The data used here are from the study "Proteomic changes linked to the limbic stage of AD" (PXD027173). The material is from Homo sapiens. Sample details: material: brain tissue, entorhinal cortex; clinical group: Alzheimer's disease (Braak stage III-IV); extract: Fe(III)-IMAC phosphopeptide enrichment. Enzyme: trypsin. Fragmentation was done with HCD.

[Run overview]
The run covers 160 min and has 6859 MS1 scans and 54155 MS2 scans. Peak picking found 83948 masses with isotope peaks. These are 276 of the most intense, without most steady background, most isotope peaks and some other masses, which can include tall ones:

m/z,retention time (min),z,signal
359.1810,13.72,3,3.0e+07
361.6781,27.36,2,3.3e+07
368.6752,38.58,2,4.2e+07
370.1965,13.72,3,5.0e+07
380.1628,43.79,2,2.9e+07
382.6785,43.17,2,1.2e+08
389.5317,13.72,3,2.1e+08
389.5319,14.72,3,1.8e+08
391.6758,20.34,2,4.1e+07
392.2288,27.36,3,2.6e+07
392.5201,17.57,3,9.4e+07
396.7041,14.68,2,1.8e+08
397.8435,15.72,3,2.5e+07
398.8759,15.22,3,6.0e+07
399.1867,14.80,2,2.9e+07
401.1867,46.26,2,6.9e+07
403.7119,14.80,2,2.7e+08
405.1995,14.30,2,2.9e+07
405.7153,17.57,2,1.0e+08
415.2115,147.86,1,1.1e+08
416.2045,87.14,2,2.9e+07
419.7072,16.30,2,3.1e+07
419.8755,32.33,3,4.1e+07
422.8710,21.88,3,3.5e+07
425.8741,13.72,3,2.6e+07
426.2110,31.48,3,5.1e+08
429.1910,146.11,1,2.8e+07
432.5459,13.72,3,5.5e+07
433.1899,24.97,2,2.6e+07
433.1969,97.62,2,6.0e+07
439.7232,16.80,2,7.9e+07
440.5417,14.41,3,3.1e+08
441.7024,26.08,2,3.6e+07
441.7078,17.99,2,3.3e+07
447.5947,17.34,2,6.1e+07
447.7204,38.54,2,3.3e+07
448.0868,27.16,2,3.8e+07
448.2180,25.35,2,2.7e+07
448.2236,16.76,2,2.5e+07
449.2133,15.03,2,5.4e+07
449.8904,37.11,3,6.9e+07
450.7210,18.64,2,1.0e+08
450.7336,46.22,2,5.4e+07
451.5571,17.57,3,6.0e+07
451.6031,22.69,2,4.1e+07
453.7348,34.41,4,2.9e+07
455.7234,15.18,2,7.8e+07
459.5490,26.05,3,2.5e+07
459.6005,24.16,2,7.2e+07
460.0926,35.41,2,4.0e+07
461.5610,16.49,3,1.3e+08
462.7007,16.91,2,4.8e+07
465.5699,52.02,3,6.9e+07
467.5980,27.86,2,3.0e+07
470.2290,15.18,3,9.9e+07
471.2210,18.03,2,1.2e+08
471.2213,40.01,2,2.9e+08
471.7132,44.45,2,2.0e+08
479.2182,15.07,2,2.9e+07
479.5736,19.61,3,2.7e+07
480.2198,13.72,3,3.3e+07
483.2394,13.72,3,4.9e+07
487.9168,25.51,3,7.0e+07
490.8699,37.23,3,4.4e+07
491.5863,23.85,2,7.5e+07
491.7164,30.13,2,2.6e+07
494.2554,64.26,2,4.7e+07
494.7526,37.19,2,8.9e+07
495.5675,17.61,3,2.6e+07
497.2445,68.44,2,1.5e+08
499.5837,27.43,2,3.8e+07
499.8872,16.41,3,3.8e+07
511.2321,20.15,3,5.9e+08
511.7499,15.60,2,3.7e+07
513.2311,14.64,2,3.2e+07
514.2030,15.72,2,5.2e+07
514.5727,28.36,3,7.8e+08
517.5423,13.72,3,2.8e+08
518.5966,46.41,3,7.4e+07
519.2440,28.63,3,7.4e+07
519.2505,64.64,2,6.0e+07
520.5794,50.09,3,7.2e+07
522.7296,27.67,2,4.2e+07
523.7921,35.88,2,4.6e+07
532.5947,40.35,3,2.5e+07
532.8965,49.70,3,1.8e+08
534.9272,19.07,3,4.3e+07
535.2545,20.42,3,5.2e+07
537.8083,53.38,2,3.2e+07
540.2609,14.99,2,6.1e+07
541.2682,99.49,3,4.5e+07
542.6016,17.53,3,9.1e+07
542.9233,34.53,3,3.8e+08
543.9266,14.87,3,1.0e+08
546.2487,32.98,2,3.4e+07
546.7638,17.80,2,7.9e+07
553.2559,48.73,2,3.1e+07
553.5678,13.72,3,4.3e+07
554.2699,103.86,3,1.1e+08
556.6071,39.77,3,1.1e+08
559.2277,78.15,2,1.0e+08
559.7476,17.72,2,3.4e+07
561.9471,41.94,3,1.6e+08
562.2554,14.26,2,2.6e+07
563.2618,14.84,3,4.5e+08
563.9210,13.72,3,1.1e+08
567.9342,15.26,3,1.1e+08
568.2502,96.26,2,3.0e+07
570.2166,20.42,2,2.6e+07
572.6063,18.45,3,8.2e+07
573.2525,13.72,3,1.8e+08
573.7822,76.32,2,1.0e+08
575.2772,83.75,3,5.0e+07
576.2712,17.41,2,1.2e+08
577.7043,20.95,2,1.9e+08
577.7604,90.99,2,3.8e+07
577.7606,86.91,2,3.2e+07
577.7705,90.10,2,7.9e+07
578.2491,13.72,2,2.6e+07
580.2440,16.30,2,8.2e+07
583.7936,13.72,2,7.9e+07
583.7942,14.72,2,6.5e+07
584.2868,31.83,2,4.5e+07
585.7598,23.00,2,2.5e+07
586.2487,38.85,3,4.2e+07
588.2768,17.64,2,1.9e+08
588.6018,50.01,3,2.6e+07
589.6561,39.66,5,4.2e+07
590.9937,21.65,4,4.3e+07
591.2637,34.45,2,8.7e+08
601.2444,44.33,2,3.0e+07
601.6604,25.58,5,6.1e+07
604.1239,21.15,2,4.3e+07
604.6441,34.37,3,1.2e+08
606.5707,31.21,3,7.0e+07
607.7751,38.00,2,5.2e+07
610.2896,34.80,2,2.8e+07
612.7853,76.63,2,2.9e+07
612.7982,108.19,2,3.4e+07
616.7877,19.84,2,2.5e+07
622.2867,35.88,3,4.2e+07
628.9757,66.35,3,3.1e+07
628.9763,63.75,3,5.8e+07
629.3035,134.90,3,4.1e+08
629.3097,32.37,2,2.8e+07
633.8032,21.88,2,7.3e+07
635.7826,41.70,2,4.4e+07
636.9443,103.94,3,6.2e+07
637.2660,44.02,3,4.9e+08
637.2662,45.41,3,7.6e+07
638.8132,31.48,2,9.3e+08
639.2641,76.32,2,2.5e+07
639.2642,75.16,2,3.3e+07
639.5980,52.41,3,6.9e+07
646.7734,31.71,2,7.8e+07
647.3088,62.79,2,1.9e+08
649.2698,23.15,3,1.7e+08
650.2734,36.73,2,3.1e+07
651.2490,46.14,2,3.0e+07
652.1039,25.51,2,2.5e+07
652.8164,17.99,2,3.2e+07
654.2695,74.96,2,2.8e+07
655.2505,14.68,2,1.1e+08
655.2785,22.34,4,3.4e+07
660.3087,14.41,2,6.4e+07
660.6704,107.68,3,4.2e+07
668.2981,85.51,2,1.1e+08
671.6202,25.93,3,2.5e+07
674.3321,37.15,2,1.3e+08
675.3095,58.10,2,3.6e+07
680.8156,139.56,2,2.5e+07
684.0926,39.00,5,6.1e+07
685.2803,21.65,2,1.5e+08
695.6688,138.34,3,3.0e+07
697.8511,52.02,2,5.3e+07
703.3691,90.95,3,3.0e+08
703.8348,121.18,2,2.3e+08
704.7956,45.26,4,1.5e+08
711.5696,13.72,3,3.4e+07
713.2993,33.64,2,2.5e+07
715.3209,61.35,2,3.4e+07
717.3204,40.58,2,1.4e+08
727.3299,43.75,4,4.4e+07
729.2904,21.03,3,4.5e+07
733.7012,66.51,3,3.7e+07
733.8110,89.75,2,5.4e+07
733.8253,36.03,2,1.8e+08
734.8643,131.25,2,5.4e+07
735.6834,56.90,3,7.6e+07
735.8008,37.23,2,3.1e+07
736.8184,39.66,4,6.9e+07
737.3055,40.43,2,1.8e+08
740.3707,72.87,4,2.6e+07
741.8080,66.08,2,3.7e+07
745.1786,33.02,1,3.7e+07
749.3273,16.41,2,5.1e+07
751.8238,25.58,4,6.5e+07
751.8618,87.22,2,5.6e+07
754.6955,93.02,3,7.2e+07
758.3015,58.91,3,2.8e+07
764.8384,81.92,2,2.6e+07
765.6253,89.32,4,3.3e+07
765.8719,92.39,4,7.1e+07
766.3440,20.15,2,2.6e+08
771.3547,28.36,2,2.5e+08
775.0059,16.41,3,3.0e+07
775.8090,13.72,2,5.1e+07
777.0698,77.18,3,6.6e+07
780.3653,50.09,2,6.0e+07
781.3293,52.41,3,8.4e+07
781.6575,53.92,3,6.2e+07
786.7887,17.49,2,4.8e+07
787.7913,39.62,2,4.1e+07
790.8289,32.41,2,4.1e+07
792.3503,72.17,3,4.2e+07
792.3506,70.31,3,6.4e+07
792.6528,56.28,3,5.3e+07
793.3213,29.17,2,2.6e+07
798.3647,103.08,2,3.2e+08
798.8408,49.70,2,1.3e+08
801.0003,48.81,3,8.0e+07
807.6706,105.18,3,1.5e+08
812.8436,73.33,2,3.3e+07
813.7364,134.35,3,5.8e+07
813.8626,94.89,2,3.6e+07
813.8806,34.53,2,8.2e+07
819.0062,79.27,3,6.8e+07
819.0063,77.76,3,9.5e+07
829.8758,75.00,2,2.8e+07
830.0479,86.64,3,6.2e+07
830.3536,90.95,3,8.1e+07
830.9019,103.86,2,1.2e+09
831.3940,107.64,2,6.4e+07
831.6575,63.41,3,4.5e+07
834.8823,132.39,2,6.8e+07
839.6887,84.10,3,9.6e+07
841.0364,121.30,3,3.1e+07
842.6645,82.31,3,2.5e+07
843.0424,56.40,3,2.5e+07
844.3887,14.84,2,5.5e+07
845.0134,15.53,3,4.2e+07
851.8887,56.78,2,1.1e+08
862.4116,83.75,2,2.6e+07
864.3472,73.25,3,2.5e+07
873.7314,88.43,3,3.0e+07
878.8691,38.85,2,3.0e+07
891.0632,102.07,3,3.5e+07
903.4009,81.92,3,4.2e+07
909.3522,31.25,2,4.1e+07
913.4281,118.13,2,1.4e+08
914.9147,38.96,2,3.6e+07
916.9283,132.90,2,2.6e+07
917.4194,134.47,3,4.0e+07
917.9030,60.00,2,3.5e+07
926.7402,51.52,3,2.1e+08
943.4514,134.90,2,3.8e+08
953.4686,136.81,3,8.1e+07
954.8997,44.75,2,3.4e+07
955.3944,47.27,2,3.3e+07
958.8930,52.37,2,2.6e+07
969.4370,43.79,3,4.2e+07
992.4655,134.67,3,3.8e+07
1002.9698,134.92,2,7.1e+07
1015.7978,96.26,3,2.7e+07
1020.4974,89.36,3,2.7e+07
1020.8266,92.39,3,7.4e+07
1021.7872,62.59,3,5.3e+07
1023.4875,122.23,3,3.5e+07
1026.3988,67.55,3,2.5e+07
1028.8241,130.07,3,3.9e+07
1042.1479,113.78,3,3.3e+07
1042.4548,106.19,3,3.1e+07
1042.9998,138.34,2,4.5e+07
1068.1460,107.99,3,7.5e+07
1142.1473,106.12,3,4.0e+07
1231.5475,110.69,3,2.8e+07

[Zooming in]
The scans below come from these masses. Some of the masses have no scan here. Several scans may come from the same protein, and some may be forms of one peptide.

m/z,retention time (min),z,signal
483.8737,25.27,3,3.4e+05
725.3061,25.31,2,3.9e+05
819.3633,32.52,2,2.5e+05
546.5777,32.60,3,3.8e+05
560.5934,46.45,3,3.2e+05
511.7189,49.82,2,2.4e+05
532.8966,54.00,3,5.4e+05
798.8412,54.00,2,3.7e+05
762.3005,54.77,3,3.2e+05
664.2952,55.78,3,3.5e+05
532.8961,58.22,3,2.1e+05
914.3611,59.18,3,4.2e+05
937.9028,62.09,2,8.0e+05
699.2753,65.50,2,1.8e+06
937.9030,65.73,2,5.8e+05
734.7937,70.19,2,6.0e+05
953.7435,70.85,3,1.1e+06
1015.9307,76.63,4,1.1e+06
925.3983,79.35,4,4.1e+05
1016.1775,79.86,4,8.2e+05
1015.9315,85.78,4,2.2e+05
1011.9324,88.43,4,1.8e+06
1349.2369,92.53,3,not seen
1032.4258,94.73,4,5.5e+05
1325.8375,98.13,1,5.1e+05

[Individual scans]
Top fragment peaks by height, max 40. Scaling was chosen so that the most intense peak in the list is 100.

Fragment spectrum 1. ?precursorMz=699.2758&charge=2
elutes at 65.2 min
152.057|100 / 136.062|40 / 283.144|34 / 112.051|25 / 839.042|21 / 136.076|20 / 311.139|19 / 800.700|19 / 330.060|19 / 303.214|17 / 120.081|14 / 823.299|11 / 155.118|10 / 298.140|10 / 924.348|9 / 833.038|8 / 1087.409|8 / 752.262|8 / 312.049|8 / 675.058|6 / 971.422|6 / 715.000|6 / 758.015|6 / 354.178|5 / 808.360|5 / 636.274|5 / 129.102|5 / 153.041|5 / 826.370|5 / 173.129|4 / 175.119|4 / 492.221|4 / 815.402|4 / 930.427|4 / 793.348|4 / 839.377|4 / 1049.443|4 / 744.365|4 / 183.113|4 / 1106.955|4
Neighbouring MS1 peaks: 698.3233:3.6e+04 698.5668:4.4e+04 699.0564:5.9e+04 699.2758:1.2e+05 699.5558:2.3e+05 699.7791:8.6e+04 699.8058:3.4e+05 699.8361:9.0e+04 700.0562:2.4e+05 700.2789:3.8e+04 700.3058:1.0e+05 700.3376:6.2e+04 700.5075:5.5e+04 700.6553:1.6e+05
Labelled peaks: 354.178 y3, 752.262 y7, 823.299 y8, 924.348 y9, 1087.409 y10, 311.139 b2, 826.370 y9-H3PO4, 283.144 a2, 120.081 immonium F, 136.076 immonium Y
First choice: FYYTAGSSS[+79.9663]PTH [weak]; or FYYTAGS[+79.9663]SSPTH [very weak]; or FYYTAGSS[+79.9663]SPTH [very weak]
The site of the modification is ambiguous.
From: Claudin-11 (CLDN11, O75508)

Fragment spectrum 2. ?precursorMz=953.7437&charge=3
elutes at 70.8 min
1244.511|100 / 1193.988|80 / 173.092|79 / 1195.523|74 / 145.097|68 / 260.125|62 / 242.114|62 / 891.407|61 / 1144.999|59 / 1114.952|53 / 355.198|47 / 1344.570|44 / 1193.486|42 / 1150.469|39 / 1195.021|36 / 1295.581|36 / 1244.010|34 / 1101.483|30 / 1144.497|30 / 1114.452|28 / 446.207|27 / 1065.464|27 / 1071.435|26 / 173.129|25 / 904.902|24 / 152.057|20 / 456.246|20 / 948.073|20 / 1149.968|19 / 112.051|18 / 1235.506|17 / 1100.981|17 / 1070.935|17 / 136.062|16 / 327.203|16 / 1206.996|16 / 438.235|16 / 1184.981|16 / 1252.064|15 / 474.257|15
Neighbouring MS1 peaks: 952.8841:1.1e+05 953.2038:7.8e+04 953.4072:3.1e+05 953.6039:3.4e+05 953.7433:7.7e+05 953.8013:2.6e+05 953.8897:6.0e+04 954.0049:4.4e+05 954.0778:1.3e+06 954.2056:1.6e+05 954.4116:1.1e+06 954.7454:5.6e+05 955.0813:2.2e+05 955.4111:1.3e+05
Labelled peaks: 1070.935 y20++, 1114.452 y21++, 1149.968 y22++, 1193.486 y23++, 1244.010 y24++, 173.092 b2, 260.125 b3, 474.257 b5, 1244.511 b13, 1065.464 y21-H3PO4++, 1100.981 y22-H3PO4++, 1144.497 y23-H3PO4++, 1184.981 y23-NH3++, 1195.021 y24-H3PO4++, 1235.506 y24-NH3++, 242.114 b3-H2O, 355.198 b4-H2O, 456.246 b5-H2O, 145.097 a2, 948.073 prec-NH3+++, 1071.435 y20++ 13C, 1101.483 y22-H3PO4++ 13C, 1114.952 y21++ 13C, 1144.999 y23-H3PO4++ 13C, 1150.469 y22++ 13C, 1193.988 y23++ 13C, 1195.523 y24-H3PO4++ 13C
First choice: TASLTSASSVDGS[+79.9663]RPQAC[+57.0215]THSESSEGLG [very weak]; or TASLTSASSVDGSRPQAC[+57.0215]THSES[+79.9663]SEGLG [very weak]; or TASLTSASSVDGSRPQAC[+57.0215]THS[+79.9663]ESSEGLG [very weak]; or TASLTSASSVDGSRPQAC[+57.0215]THSESS[+79.9663]EGLG [very weak]
The site of the modification is ambiguous.
From: Protein NDRG4 (NDRG4, Q9ULP0), if the peptide is right

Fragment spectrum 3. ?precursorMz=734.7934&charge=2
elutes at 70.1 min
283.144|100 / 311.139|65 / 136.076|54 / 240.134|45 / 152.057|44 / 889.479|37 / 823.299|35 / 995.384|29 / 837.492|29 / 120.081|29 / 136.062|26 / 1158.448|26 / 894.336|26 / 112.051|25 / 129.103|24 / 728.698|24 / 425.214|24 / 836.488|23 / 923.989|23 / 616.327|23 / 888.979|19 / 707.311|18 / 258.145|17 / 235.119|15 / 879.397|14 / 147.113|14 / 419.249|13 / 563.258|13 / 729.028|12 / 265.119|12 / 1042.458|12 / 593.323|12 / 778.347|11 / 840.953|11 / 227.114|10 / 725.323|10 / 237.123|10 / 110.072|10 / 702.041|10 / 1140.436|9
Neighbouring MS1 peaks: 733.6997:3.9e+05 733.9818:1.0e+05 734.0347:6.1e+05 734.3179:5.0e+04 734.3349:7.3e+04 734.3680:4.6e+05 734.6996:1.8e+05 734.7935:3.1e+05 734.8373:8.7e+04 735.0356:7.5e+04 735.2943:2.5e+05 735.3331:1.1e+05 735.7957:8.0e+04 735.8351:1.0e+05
Labelled peaks: 227.114 y2, 425.214 y4, 823.299 y8, 894.336 y9, 995.384 y10, 1158.448 y11, 311.139 b2, 725.323 y8-H3PO4, 1140.436 y11-H2O, 283.144 a2, 237.123 int. YT-CO, 265.119 int. YT, 110.072 immonium H, 120.081 immonium F, 136.076 immonium Y
First choice: FYYTAGSSS[+79.9663]PTHA [moderate]; or FYYTAGSS[+79.9663]SPTHA [very weak]; or FYYTAGS[+79.9663]SSPTHA [very weak]
The site of the modification is ambiguous.
From: Claudin-11 (CLDN11, O75508)

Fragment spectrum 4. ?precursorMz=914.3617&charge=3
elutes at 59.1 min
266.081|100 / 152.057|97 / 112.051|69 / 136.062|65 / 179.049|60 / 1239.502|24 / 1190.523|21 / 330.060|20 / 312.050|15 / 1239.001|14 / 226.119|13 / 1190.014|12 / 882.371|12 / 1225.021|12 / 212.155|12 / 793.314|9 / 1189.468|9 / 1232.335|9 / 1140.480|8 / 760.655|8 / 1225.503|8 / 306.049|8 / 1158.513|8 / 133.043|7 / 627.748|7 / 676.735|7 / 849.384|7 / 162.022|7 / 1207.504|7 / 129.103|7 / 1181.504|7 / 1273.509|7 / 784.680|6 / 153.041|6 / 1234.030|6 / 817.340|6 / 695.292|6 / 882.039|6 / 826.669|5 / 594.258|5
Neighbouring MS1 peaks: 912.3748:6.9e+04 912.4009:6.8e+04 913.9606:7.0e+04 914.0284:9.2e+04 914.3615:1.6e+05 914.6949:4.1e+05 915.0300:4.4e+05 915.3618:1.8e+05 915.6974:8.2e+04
Labelled peaks: 179.049 y1, 266.081 y2, 226.119 b2, 695.292 b6, 1273.509 b23-NH3++, 133.043 immonium C(cam)
First choice: PQAC[+57.0215]THS[+79.9663]ESSEGLGQVNHTM[+15.9949]EVSC[+57.0215] [very weak]; or PQAC[+57.0215]THSES[+79.9663]SEGLGQVNHTM[+15.9949]EVSC[+57.0215] [very weak]; or PQAC[+57.0215]THSESS[+79.9663]EGLGQVNHTM[+15.9949]EVSC[+57.0215] [very weak]
The site of the modification is ambiguous.
From: Protein NDRG4 (NDRG4, Q9ULP0), if the peptide is right

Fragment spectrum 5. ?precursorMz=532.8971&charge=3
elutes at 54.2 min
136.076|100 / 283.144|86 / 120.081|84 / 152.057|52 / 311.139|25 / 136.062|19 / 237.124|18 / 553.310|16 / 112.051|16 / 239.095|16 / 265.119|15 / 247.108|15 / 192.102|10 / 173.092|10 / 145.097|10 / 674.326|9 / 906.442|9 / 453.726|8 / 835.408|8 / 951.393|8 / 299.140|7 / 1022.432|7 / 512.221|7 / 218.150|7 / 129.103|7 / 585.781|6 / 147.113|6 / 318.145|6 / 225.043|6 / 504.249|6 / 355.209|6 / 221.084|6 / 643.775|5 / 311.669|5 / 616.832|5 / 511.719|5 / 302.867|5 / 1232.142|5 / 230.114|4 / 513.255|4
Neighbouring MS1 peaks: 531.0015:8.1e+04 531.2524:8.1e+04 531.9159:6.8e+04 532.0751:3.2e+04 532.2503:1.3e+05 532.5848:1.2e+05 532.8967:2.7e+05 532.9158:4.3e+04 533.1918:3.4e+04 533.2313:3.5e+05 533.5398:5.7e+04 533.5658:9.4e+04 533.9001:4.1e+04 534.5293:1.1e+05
Labelled peaks: 147.113 y1, 218.150 y2, 355.209 y3, 553.310 y5, 951.393 y9, 1022.432 y10, 511.719 y10++, 643.775 y12++, 311.139 b2, 129.103 y1-H2O, 311.669 y6-H3PO4++, 513.255 y11-H3PO4++, 283.144 a2, 145.097 int. TA-CO, 173.092 int. TA, 230.114 int. TAG, 237.124 int. YT-CO, 247.108 int. YT-H2O, 265.119 int. YT, 120.081 immonium F, 136.076 immonium Y
First choice: FYYTAGSSS[+79.9663]PTHAK [strong]
From: Claudin-11 (CLDN11, O75508)

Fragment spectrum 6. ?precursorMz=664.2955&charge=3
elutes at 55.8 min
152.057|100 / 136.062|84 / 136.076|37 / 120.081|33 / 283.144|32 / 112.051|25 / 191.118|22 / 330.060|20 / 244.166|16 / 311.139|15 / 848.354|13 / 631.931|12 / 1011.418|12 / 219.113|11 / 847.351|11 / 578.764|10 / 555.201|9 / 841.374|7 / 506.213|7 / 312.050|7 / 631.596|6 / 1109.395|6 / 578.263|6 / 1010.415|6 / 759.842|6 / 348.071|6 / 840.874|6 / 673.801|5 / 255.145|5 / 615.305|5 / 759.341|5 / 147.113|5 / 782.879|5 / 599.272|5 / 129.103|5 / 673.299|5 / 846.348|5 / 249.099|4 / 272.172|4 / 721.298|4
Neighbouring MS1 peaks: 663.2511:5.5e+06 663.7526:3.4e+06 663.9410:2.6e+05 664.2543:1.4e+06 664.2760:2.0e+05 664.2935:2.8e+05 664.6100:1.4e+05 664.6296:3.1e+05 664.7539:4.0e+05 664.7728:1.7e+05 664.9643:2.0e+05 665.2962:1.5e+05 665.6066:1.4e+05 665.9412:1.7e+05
Labelled peaks: 255.145 y2, 673.299 y13++, 759.341 y15++, 840.874 y16++, 311.139 b2, 283.144 a2, 120.081 immonium F, 136.076 immonium Y, 673.801 y13++ 13C, 759.842 y15++ 13C, 841.374 y16++ 13C
First choice: FYYTAGSSS[+79.9663]PTHAKSAHV [very weak]; or FYYTAGSSSPTHAKS[+79.9663]AHV [very weak]; or FYYTAGSS[+79.9663]SPTHAKSAHV [very weak]; or FYYTAGSSSPT[+79.9663]HAKSAHV [very weak]
The site of the modification is ambiguous.
From: Claudin-11 (CLDN11, O75508), if the peptide is right

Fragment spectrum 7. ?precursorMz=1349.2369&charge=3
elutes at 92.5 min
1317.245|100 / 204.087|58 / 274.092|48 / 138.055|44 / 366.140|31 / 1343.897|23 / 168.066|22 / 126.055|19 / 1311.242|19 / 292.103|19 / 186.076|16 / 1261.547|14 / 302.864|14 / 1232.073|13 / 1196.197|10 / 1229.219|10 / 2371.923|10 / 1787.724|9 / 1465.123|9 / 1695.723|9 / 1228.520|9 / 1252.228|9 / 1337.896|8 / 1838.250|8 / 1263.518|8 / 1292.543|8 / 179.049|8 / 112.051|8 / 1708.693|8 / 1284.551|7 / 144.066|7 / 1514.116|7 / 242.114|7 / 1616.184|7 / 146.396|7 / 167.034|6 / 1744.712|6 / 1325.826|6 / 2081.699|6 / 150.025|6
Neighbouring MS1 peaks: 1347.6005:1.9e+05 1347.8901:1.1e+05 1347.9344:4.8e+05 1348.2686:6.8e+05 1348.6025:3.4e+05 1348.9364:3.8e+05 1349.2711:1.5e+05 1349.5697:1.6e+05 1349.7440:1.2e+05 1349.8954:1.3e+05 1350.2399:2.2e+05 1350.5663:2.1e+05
Labelled peaks: 179.049 y1, 1261.547 y11, 242.114 b3-H3PO4
First choice: TAS[+79.9663]LTSASSVDGSRPQAC[+57.0215]THSESSEGLGQVNHTMEVSC[+57.0215] via the M+1 peak [very weak]; or T[+79.9663]ASLTSASSVDGSRPQAC[+57.0215]THSESSEGLGQVNHTMEVSC[+57.0215] via the M+1 peak [very weak]; or TASLTS[+79.9663]ASSVDGSRPQAC[+57.0215]THSESSEGLGQVNHTMEVSC[+57.0215] via the M+1 peak [very weak]; or TASLTSASSVDGSRPQAC[+57.0215]THSESS[+79.9663]EGLGQVNHTMEVSC[+57.0215] via the M+1 peak [very weak]
The site of the modification is ambiguous.
From: Protein NDRG4 (NDRG4, Q9ULP0), if the peptide is right

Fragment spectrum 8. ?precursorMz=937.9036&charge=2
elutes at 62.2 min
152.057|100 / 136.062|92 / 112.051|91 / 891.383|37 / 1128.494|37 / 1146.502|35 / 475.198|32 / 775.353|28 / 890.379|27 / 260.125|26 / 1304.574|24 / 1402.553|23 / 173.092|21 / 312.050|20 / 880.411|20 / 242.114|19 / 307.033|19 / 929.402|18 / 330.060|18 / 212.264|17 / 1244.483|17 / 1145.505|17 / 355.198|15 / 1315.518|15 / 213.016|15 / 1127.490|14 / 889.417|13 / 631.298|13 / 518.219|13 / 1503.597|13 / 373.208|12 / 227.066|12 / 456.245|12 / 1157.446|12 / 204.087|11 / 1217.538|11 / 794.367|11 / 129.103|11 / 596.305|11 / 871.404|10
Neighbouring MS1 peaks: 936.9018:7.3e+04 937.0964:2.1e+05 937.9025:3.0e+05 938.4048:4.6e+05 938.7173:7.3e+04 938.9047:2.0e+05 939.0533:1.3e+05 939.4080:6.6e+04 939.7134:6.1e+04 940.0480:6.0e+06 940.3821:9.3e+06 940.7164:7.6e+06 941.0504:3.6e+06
Labelled peaks: 475.198 y4, 631.298 y5, 775.353 y7, 890.379 y8, 173.092 b2, 260.125 b3, 373.208 b4, 1145.505 y11-H3PO4, 242.114 b3-H2O, 355.198 b4-H2O, 456.245 b5-H2O
First choice: TASLTSAS[+79.9663]SVDGSRPQAC[+57.0215] [weak]; or TASLTSASS[+79.9663]VDGSRPQAC[+57.0215] [weak]
The site of the modification is ambiguous.
From: Protein NDRG4 (NDRG4, Q9ULP0)

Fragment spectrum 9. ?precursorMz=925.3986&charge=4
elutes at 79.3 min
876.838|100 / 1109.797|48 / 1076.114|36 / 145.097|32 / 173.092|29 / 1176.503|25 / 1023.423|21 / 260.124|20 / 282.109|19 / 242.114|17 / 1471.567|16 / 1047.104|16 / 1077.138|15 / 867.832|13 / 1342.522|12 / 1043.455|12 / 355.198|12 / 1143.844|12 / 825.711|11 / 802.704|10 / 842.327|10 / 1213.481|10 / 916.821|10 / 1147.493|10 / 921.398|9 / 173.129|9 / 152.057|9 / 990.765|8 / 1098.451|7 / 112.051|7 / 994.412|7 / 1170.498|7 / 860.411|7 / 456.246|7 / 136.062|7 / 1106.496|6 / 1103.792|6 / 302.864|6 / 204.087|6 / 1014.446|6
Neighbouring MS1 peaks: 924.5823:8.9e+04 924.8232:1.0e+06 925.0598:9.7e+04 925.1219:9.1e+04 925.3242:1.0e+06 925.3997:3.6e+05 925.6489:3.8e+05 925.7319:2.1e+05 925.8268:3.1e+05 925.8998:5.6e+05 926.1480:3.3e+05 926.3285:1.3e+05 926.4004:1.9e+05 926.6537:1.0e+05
Labelled peaks: 173.092 b2, 260.124 b3, 242.114 b3-H2O, 355.198 b4-H2O, 456.246 b5-H2O, 145.097 a2
First choice: TASLTSASSVDGSRPQAC[+57.0215]THSESSEGLGQVNHT[+79.9663]ME [very weak]; or TASLTSASSVDGSRPQAC[+57.0215]THSESS[+79.9663]EGLGQVNHTME [very weak]; or TASLTSAS[+79.9663]SVDGSRPQAC[+57.0215]THSESSEGLGQVNHTME [very weak]; or TASLTSASS[+79.9663]VDGSRPQAC[+57.0215]THSESSEGLGQVNHTME [very weak]
The site of the modification is ambiguous.
From: Protein NDRG4 (NDRG4, Q9ULP0), if the peptide is right

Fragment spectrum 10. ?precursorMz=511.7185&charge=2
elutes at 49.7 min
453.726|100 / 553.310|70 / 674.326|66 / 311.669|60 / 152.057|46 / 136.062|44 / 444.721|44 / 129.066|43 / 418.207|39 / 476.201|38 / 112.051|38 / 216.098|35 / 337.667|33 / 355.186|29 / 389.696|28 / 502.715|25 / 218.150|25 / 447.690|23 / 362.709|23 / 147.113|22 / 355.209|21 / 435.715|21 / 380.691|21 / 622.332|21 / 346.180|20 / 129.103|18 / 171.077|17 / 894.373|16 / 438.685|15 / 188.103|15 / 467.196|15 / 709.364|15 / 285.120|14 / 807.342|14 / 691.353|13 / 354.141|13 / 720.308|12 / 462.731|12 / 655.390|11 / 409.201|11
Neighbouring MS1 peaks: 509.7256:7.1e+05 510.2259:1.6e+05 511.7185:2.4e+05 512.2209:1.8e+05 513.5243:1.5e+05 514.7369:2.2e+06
Relative to scan 5, the neutral mass is about 574.25 Da lighter. Recurring here: that scan's y1, y2, y3 and y5.
Labelled peaks: 147.113 y1, 218.150 y2, 355.209 y3, 553.310 y5, 720.308 y6, 807.342 y7, 894.373 y8, 447.690 y8++, 476.201 y9++, 129.066 b2, 216.098 b3, 129.103 y1-H2O, 622.332 y6-H3PO4, 311.669 y6-H3PO4++, 709.364 y7-H3PO4, 355.186 y7-H3PO4++, 438.685 y8-H2O++, 467.196 y9-H2O++, 285.120 b4-H2O, 188.103 a3, 462.731 prec-H3PO4++, 502.715 prec-H2O++
First choice: AGSSS[+79.9663]PTHAK [very strong]
From: Claudin-11 (CLDN11, O75508)

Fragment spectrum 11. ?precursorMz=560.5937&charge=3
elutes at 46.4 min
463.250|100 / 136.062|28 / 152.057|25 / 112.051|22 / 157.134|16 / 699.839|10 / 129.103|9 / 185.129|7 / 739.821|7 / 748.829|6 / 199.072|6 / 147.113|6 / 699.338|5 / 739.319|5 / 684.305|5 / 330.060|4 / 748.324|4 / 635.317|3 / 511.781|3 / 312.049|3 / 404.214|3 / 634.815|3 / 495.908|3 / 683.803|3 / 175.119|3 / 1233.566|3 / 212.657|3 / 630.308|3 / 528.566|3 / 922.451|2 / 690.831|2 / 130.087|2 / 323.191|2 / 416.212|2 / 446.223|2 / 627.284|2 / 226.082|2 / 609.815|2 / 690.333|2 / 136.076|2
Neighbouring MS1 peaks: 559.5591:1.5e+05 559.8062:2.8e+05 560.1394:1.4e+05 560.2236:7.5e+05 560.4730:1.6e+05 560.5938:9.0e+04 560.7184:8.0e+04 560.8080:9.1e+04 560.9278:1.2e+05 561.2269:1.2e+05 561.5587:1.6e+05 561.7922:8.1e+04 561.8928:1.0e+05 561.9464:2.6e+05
Labelled peaks: 147.113 y1, 404.214 y4, 630.308 y6, 683.803 y12++, 748.324 y13++, 185.129 b2, 129.103 y1-H2O, 130.087 y1-NH3, 634.815 y12-H3PO4++, 739.319 y13-H2O++, 157.134 a2, 635.317 y12-H3PO4++ 13C, 684.305 y12++ 13C, 739.821 y13-H2O++ 13C, 748.829 y13++ 13C
First choice: ALENGELRS[+79.9663]PEAGEK [strong]
From: Serine/threonine-protein kinase LMTK3 (LMTK3, Q96Q04)

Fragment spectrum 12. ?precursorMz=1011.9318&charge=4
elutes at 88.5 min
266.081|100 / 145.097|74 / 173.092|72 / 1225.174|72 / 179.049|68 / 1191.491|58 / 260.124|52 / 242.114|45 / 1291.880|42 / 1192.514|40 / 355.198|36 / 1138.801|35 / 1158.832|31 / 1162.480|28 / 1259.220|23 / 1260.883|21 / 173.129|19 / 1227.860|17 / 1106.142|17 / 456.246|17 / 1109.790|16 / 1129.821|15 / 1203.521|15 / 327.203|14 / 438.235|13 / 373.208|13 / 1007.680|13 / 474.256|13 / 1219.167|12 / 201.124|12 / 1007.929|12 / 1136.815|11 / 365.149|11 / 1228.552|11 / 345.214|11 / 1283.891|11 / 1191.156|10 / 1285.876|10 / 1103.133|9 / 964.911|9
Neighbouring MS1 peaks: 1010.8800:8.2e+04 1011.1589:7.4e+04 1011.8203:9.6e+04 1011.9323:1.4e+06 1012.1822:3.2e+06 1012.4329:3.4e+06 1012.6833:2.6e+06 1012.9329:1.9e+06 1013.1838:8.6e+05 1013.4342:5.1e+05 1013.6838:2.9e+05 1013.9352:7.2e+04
Labelled peaks: 179.049 y1, 266.081 y2, 365.149 y3, 1191.156 y33+++, 173.092 b2, 260.124 b3, 373.208 b4, 474.256 b5, 242.114 b3-H2O, 355.198 b4-H2O, 456.246 b5-H2O, 145.097 a2, 345.214 a4, 1007.680 prec-NH3++++, 173.129 int. SL-CO, 201.124 int. SL, 1007.929 prec-NH3++++ 13C
First choice: TASLTSAS[+79.9663]SVDGSRPQAC[+57.0215]THSESSEGLGQVNHTMEVSC[+57.0215] [very weak]; or TASLTSASS[+79.9663]VDGSRPQAC[+57.0215]THSESSEGLGQVNHTMEVSC[+57.0215] [very weak]; or TASLTSASSVDGSRPQAC[+57.0215]THS[+79.9663]ESSEGLGQVNHTMEVSC[+57.0215] [very weak]; or TASLTSASSVDGSRPQAC[+57.0215]THSESSEGLGQVNHT[+79.9663]MEVSC[+57.0215] [very weak]
The site of the modification is ambiguous.
From: Protein NDRG4 (NDRG4, Q9ULP0), if the peptide is right

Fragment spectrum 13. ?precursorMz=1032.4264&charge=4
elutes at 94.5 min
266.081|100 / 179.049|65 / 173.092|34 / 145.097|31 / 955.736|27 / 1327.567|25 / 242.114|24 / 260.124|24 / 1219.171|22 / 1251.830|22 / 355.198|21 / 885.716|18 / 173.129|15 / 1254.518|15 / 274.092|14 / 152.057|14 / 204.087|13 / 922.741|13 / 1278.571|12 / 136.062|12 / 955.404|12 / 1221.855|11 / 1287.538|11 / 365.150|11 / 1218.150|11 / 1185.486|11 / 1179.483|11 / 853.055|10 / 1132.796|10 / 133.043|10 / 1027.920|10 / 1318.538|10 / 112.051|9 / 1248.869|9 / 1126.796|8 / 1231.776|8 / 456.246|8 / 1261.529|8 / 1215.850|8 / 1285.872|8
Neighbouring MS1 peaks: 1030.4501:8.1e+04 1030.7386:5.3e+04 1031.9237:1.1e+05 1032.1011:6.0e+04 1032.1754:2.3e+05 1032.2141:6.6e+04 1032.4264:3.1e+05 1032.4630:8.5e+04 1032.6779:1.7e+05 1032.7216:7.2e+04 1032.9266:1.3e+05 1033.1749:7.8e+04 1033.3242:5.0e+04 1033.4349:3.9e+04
Labelled peaks: none made
First choice: no peptide assigned

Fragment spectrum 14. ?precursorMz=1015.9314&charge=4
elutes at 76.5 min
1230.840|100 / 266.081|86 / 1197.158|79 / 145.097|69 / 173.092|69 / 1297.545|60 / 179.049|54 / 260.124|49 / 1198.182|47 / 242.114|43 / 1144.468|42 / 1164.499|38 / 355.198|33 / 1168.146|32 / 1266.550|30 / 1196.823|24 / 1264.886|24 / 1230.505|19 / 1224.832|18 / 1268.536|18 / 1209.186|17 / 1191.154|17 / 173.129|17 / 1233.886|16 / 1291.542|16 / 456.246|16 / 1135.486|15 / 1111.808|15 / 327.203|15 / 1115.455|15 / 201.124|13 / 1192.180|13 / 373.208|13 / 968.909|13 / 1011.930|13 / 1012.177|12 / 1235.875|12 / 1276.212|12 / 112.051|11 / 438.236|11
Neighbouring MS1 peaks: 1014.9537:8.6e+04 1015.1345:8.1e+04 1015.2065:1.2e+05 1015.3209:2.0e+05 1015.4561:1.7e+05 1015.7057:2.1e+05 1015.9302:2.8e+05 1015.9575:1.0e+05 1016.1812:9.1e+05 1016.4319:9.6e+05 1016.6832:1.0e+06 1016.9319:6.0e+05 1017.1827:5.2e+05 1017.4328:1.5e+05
Labelled peaks: 179.049 y1, 266.081 y2, 173.092 b2, 260.124 b3, 373.208 b4, 242.114 b3-H2O, 355.198 b4-H2O, 456.246 b5-H2O, 145.097 a2
First choice: TASLTSAS[+79.9663]SVDGSRPQAC[+57.0215]THSESSEGLGQVNHTM[+15.9949]EVSC[+57.0215] [very weak]; or TASLTSASS[+79.9663]VDGSRPQAC[+57.0215]THSESSEGLGQVNHTM[+15.9949]EVSC[+57.0215] [very weak]; or TASLTSASSVDGSRPQAC[+57.0215]THSESSEGLGQVNHT[+79.9663]M[+15.9949]EVSC[+57.0215] [very weak]; or TASLTSASSVDGSRPQAC[+57.0215]THS[+79.9663]ESSEGLGQVNHTM[+15.9949]EVSC[+57.0215] [very weak]
The site of the modification is ambiguous.
From: Protein NDRG4 (NDRG4, Q9ULP0), if the peptide is right

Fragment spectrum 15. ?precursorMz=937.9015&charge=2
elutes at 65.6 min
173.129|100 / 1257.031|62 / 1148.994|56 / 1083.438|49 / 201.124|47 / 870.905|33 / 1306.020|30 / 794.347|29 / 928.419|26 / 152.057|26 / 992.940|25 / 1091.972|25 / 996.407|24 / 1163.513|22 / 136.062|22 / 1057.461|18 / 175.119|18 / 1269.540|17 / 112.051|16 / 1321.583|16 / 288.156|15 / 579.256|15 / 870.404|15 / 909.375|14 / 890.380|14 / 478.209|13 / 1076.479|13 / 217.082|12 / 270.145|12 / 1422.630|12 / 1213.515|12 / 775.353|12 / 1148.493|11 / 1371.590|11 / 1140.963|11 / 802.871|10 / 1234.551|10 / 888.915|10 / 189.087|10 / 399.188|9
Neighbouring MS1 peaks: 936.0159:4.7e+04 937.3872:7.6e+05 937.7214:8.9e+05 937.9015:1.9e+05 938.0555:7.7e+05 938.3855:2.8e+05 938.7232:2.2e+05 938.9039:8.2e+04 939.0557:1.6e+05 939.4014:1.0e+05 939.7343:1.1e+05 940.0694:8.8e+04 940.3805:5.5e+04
Labelled peaks: 775.353 y7, 890.380 y8, 1076.479 y10, 1163.513 y11, 1234.551 y12, 1321.583 y13, 1422.630 y14, 802.871 y16-H3PO4++, 888.915 prec-H3PO4++
First choice: TAS[+79.9663]LTSASSVDGSRPQAC[+57.0215] [moderate]; or T[+79.9663]ASLTSASSVDGSRPQAC[+57.0215] [very weak]
The site of the modification is ambiguous.
From: Protein NDRG4 (NDRG4, Q9ULP0)

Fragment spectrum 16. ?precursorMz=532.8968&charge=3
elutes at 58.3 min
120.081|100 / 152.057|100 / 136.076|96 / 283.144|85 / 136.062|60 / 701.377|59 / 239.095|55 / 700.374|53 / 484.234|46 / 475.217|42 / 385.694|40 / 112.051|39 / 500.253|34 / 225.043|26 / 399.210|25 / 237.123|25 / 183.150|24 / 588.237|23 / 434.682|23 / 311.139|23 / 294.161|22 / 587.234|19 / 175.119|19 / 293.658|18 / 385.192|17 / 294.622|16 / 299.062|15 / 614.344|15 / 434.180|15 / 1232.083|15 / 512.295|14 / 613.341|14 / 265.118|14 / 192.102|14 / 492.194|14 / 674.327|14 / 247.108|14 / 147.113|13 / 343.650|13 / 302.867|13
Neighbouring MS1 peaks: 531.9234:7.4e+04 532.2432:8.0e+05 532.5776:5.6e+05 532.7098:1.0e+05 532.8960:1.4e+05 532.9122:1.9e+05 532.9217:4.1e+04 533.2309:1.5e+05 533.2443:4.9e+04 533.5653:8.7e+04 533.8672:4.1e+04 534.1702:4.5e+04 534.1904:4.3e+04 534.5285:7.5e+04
Labelled peaks: 147.113 y1, 311.139 b2, 283.144 a2, 120.081 immonium F, 136.076 immonium Y
First choice: FYYTAGSSS[+79.9663]PTHAK [very weak]; or FYYTAGS[+79.9663]SSPTHAK [very weak]; or FYY[+79.9663]TAGSSSPTHAK [very weak]; or FYYTAGSS[+79.9663]SPTHAK [very weak]
The site of the modification is ambiguous.
From: Claudin-11 (CLDN11, O75508), if the peptide is right

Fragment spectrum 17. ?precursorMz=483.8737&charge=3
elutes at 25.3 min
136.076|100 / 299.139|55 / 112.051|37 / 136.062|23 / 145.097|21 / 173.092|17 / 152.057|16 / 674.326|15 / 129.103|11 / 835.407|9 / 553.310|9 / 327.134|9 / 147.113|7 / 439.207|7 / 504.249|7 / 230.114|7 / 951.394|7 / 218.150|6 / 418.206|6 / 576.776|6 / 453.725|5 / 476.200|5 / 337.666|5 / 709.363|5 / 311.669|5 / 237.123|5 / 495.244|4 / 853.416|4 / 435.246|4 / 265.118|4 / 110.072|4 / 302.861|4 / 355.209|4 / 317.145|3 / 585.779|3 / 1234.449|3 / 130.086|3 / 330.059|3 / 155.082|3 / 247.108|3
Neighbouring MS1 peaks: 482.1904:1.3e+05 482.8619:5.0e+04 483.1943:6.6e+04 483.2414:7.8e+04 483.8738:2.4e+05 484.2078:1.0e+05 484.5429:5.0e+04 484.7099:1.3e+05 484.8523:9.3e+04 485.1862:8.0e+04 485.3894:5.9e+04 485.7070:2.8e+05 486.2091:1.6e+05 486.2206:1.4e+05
Against scan 5, the neutral mass is about 147.07 Da lighter. Recurring here: scan 5's y1, y2, y3, y5 and y9.
Labelled peaks: 147.113 y1, 218.150 y2, 355.209 y3, 553.310 y5, 951.394 y9, 476.200 y9++, 327.134 b2, 129.103 y1-H2O, 130.086 y1-NH3, 311.669 y6-H3PO4++, 709.363 y7-H3PO4, 853.416 y9-H3PO4, 299.139 a2, 145.097 int. TA-CO, 155.082 int. TA-H2O, 173.092 int. TA, 230.114 int. TAG, 237.123 int. YT-CO, 247.108 int. YT-H2O, 265.118 int. YT, 317.145 int. TAGS, 110.072 immonium H, 136.076 immonium Y
First choice: YYTAGSSS[+79.9663]PTHAK [strong]
From: Claudin-11 (CLDN11, O75508)

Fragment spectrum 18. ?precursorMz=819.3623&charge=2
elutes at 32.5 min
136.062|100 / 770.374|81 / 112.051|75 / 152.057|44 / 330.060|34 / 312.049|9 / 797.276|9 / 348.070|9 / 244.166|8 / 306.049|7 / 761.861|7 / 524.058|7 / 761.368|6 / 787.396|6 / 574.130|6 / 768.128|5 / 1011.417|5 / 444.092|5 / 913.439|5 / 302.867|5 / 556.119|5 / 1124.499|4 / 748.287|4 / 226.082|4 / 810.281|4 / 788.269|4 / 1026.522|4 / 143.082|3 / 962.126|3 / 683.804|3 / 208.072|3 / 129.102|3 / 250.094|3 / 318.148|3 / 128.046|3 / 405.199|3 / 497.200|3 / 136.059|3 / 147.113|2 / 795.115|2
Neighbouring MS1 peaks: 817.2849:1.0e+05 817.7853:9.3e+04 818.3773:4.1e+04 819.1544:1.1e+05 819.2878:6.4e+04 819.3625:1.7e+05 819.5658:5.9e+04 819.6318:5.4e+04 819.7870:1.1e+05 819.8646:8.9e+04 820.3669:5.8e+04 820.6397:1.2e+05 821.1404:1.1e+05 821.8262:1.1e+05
Labelled peaks: 147.113 y1, 405.199 y3, 787.396 y6, 1011.417 y8, 1124.499 y9, 683.804 y12++, 143.082 b2, 129.102 y1-H2O, 913.439 y8-H3PO4, 1026.522 y9-H3PO4, 497.200 b6-NH3, 770.374 prec-H3PO4++
First choice: AAENGALGS[+79.9663]PEREEK [very strong]
From: Serine/threonine-protein kinase LMTK3 (LMTK3, Q96Q04)

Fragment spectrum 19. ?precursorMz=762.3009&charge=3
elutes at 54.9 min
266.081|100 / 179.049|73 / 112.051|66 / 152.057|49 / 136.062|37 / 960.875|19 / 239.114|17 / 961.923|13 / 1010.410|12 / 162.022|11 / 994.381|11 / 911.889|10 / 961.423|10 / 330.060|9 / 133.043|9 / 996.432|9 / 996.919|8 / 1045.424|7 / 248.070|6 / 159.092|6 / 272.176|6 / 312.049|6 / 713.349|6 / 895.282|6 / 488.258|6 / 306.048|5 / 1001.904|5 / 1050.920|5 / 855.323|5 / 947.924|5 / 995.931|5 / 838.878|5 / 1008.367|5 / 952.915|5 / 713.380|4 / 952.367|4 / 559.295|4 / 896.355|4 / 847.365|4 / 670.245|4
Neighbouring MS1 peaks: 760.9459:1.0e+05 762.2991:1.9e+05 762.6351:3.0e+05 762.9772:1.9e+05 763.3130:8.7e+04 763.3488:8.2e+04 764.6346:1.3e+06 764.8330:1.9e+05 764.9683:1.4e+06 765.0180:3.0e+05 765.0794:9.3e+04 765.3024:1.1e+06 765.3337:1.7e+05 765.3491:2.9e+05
Labelled peaks: 179.049 y1, 266.081 y2, 239.114 b2, 895.282 b8, 1008.367 b9, 896.355 b16++, 960.875 b17++, 1010.410 b18++, 248.070 y2-H2O, 847.365 b16-H3PO4++, 911.889 b17-H3PO4++, 952.367 b17-NH3++, 961.423 b18-H3PO4++, 1001.904 b18-NH3++, 133.043 immonium C(cam), 961.923 b18-H3PO4++ 13C
First choice: THS[+79.9663]ESSEGLGQVNHTM[+15.9949]EVSC[+57.0215] [very weak]; or THSES[+79.9663]SEGLGQVNHTM[+15.9949]EVSC[+57.0215] [very weak]; or THSESS[+79.9663]EGLGQVNHTM[+15.9949]EVSC[+57.0215] [very weak]
The site of the modification is ambiguous.
From: Protein NDRG4 (NDRG4, Q9ULP0)

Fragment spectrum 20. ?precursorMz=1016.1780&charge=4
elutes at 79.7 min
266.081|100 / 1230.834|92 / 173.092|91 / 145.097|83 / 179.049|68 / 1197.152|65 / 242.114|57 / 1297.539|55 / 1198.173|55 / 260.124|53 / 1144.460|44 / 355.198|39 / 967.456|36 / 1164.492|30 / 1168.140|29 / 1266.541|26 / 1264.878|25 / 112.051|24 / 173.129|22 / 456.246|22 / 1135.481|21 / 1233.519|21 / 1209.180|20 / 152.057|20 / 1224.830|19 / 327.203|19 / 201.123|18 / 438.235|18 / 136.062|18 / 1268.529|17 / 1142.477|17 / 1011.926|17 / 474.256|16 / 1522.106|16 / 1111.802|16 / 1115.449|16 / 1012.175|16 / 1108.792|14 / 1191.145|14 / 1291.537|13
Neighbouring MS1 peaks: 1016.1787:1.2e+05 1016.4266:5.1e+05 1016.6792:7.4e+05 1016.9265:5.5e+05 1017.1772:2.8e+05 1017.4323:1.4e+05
Labelled peaks: 179.049 y1, 266.081 y2, 173.092 b2, 260.124 b3, 474.256 b5, 242.114 b3-H2O, 355.198 b4-H2O, 456.246 b5-H2O, 145.097 a2
First choice: TASLTSAS[+79.9663]SVDGSRPQAC[+57.0215]THSESSEGLGQVNHTM[+15.9949]EVSC[+57.0215] via the M+1 peak [very weak]; or TASLTSASS[+79.9663]VDGSRPQAC[+57.0215]THSESSEGLGQVNHTM[+15.9949]EVSC[+57.0215] via the M+1 peak [very weak]; or TASLTSAS[+79.9663]SVDGSRPQAC[+57.0215]THSESSEGLGQVN[+0.9840]HTM[+15.9949]EVSC[+57.0215] [very weak]; or TASLTSASSVDGS[+79.9663]RPQAC[+57.0215]THSESSEGLGQVNHTM[+15.9949]EVSC[+57.0215] via the M+1 peak [very weak]
From: Protein NDRG4 (NDRG4, Q9ULP0), if the peptide is right

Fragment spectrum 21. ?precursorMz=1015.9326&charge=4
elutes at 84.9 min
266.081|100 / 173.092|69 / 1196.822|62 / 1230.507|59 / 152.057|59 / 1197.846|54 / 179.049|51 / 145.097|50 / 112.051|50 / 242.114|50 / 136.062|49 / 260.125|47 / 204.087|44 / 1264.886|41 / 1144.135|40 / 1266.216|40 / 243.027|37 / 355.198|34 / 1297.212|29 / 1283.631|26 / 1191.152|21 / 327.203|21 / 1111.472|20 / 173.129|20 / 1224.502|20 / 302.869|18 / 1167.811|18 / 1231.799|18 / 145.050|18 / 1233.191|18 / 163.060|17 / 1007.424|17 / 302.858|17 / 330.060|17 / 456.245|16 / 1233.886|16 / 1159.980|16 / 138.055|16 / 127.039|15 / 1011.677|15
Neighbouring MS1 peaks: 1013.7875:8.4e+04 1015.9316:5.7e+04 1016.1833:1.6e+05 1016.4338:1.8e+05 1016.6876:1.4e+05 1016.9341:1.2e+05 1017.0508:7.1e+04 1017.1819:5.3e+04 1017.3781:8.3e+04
Labelled peaks: 179.049 y1, 266.081 y2, 173.092 b2, 260.125 b3, 242.114 b3-H2O, 355.198 b4-H2O, 456.245 b5-H2O, 145.097 a2, 1011.677 prec-NH3++++
First choice: TASLTSASS[+79.9663]VDGSRPQAC[+57.0215]THSESSEGLGQVNHTM[+15.9949]EVSC[+57.0215] [very weak]; or TASLTSAS[+79.9663]SVDGSRPQAC[+57.0215]THSESSEGLGQVNHTM[+15.9949]EVSC[+57.0215] [very weak]; or TASLTSASSVDGS[+79.9663]RPQAC[+57.0215]THSESSEGLGQVNHTM[+15.9949]EVSC[+57.0215] [very weak]; or TASLTSASSVDGSRPQAC[+57.0215]THS[+79.9663]ESSEGLGQVNHTM[+15.9949]EVSC[+57.0215] [very weak]
The site of the modification is ambiguous.
From: Protein NDRG4 (NDRG4, Q9ULP0), if the peptide is right

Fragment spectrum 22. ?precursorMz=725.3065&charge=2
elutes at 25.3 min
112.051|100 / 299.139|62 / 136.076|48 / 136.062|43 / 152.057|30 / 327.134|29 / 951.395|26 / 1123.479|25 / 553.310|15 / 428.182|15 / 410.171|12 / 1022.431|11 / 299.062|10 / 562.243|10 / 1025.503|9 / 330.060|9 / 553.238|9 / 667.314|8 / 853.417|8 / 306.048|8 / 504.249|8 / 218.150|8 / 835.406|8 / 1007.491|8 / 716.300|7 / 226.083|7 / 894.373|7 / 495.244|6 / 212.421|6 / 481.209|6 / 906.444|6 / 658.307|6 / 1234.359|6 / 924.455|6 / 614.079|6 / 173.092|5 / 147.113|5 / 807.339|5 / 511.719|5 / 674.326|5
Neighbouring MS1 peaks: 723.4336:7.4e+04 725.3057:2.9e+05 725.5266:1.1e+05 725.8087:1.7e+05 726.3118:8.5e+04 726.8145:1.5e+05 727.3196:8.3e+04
The same neutral mass as scan 17, at another charge and at about the same time. The peaks in common include that scan's b2, y1, y2, y5 and y9.
Labelled peaks: 147.113 y1, 218.150 y2, 553.310 y5, 807.339 y7, 894.373 y8, 951.395 y9, 1022.431 y10, 511.719 y10++, 1123.479 y11, 562.243 y11++, 327.134 b2, 428.182 b3, 853.417 y9-H3PO4, 924.455 y10-H3PO4, 1025.503 y11-H3PO4, 553.238 y11-H2O++, 410.171 b3-H2O, 481.209 b4-H2O, 299.139 a2, 716.300 prec-H2O++, 173.092 int. TA, 136.076 immonium Y
First choice: YYTAGSSS[+79.9663]PTHAK [moderate]; or YYTAGSS[+79.9663]SPTHAK [very weak]
The site of the modification is ambiguous.
From: Claudin-11 (CLDN11, O75508)

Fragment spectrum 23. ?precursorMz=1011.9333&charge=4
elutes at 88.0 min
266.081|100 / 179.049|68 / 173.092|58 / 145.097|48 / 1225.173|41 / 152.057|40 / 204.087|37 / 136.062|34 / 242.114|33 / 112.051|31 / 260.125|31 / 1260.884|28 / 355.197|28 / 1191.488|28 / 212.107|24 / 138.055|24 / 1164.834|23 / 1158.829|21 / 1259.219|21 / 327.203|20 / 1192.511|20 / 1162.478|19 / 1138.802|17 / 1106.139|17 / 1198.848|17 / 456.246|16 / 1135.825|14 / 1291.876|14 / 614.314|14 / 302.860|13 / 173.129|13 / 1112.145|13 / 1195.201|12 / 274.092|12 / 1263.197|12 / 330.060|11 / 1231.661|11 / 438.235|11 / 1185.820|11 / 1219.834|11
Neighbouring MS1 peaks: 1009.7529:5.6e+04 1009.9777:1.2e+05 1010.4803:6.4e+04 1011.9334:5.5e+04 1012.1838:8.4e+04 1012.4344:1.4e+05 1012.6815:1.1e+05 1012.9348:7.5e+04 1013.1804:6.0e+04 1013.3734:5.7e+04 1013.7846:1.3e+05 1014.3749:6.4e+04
Labelled peaks: 179.049 y1, 266.081 y2, 173.092 b2, 260.125 b3, 242.114 b3-H2O, 355.197 b4-H2O, 456.246 b5-H2O, 614.314 b7-H2O, 145.097 a2
First choice: TASLTSASSVDGSRPQAC[+57.0215]THSESSEGLGQVNHT[+79.9663]MEVSC[+57.0215] [very weak]; or TASLTSASSVDGSRPQAC[+57.0215]THS[+79.9663]ESSEGLGQVNHTMEVSC[+57.0215] [very weak]; or TASLTSASSVDGSRPQAC[+57.0215]THSESS[+79.9663]EGLGQVNHTMEVSC[+57.0215] [very weak]; or TASLTSASS[+79.9663]VDGSRPQAC[+57.0215]THSESSEGLGQVNHTMEVSC[+57.0215] [very weak]
The site of the modification is ambiguous.
From: Protein NDRG4 (NDRG4, Q9ULP0), if the peptide is right

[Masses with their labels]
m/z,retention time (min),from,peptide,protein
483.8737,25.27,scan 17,YYTAGSSS[+79.9663]PTHAK,CLDN11
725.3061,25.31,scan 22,YYTAGSSS[+79.9663]PTHAK (site uncertain),CLDN11
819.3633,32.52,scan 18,AAENGALGS[+79.9663]PEREEK,LMTK3
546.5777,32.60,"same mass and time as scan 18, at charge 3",AAENGALGS[+79.9663]PEREEK,LMTK3
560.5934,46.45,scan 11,ALENGELRS[+79.9663]PEAGEK,LMTK3
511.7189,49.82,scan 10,AGSSS[+79.9663]PTHAK,CLDN11
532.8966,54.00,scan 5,FYYTAGSSS[+79.9663]PTHAK,CLDN11
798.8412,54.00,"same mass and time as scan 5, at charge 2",FYYTAGSSS[+79.9663]PTHAK,CLDN11
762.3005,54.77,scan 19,THS[+79.9663]ESSEGLGQVNHTM[+15.9949]EVSC[+57.0215] (site uncertain),NDRG4
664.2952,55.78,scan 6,FYYTAGSSS[+79.9663]PTHAKSAHV (only a guess),"CLDN11, if the peptide is right"
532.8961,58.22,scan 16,FYYTAGSSS[+79.9663]PTHAK (only a guess),"CLDN11, if the peptide is right"
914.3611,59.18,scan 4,PQAC[+57.0215]THS[+79.9663]ESSEGLGQVNHTM[+15.9949]EVSC[+57.0215] (only a guess),"NDRG4, if the peptide is right"
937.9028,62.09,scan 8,TASLTSAS[+79.9663]SVDGSRPQAC[+57.0215] (site uncertain),NDRG4
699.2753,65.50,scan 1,FYYTAGSSS[+79.9663]PTH (site uncertain),CLDN11
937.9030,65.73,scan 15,TAS[+79.9663]LTSASSVDGSRPQAC[+57.0215] (site uncertain),NDRG4
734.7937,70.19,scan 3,FYYTAGSSS[+79.9663]PTHA (site uncertain),CLDN11
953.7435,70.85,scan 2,TASLTSASSVDGS[+79.9663]RPQAC[+57.0215]THSESSEGLG (only a guess),"NDRG4, if the peptide is right"
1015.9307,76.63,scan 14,TASLTSAS[+79.9663]SVDGSRPQAC[+57.0215]THSESSEGLGQVNHTM[+15.9949]EVSC[+57.0215] (only a guess),"NDRG4, if the peptide is right"
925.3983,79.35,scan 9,TASLTSASSVDGSRPQAC[+57.0215]THSESSEGLGQVNHT[+79.9663]ME (only a guess),"NDRG4, if the peptide is right"
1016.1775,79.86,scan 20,TASLTSAS[+79.9663]SVDGSRPQAC[+57.0215]THSESSEGLGQVNHTM[+15.9949]EVSC[+57.0215] via the M+1 peak (only a guess),"NDRG4, if the peptide is right"
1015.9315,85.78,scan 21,TASLTSASS[+79.9663]VDGSRPQAC[+57.0215]THSESSEGLGQVNHTM[+15.9949]EVSC[+57.0215] (only a guess),"NDRG4, if the peptide is right"
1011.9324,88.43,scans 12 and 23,TASLTSAS[+79.9663]SVDGSRPQAC[+57.0215]THSESSEGLGQVNHTMEVSC[+57.0215] (only a guess),"NDRG4, if the peptide is right"
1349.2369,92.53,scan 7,TAS[+79.9663]LTSASSVDGSRPQAC[+57.0215]THSESSEGLGQVNHTMEVSC[+57.0215] via the M+1 peak (only a guess),"NDRG4, if the peptide is right"
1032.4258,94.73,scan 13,unassigned,-
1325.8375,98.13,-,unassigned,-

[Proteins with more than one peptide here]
- Scans 1, 3, 5, 10, 17 and 22: 5 peptides of Claudin-11 (CLDN11, O75508). These scans cover residues 190-203 of its 207 residues. Scans 6 and 16 may belong here too.
- Scans 8, 15 and 19: 2 peptides of Protein NDRG4 (NDRG4, Q9ULP0). These scans cover residues 315-352 of its 352 residues. Scans 2, 4, 7, 9, 12, 14, 20, 21 and 23 may belong here too.
- Scans 11 and 18: 2 peptides of Serine/threonine-protein kinase LMTK3 (LMTK3, Q96Q04). These scans cover residues 943-957 and 973-987 of its 1460 residues.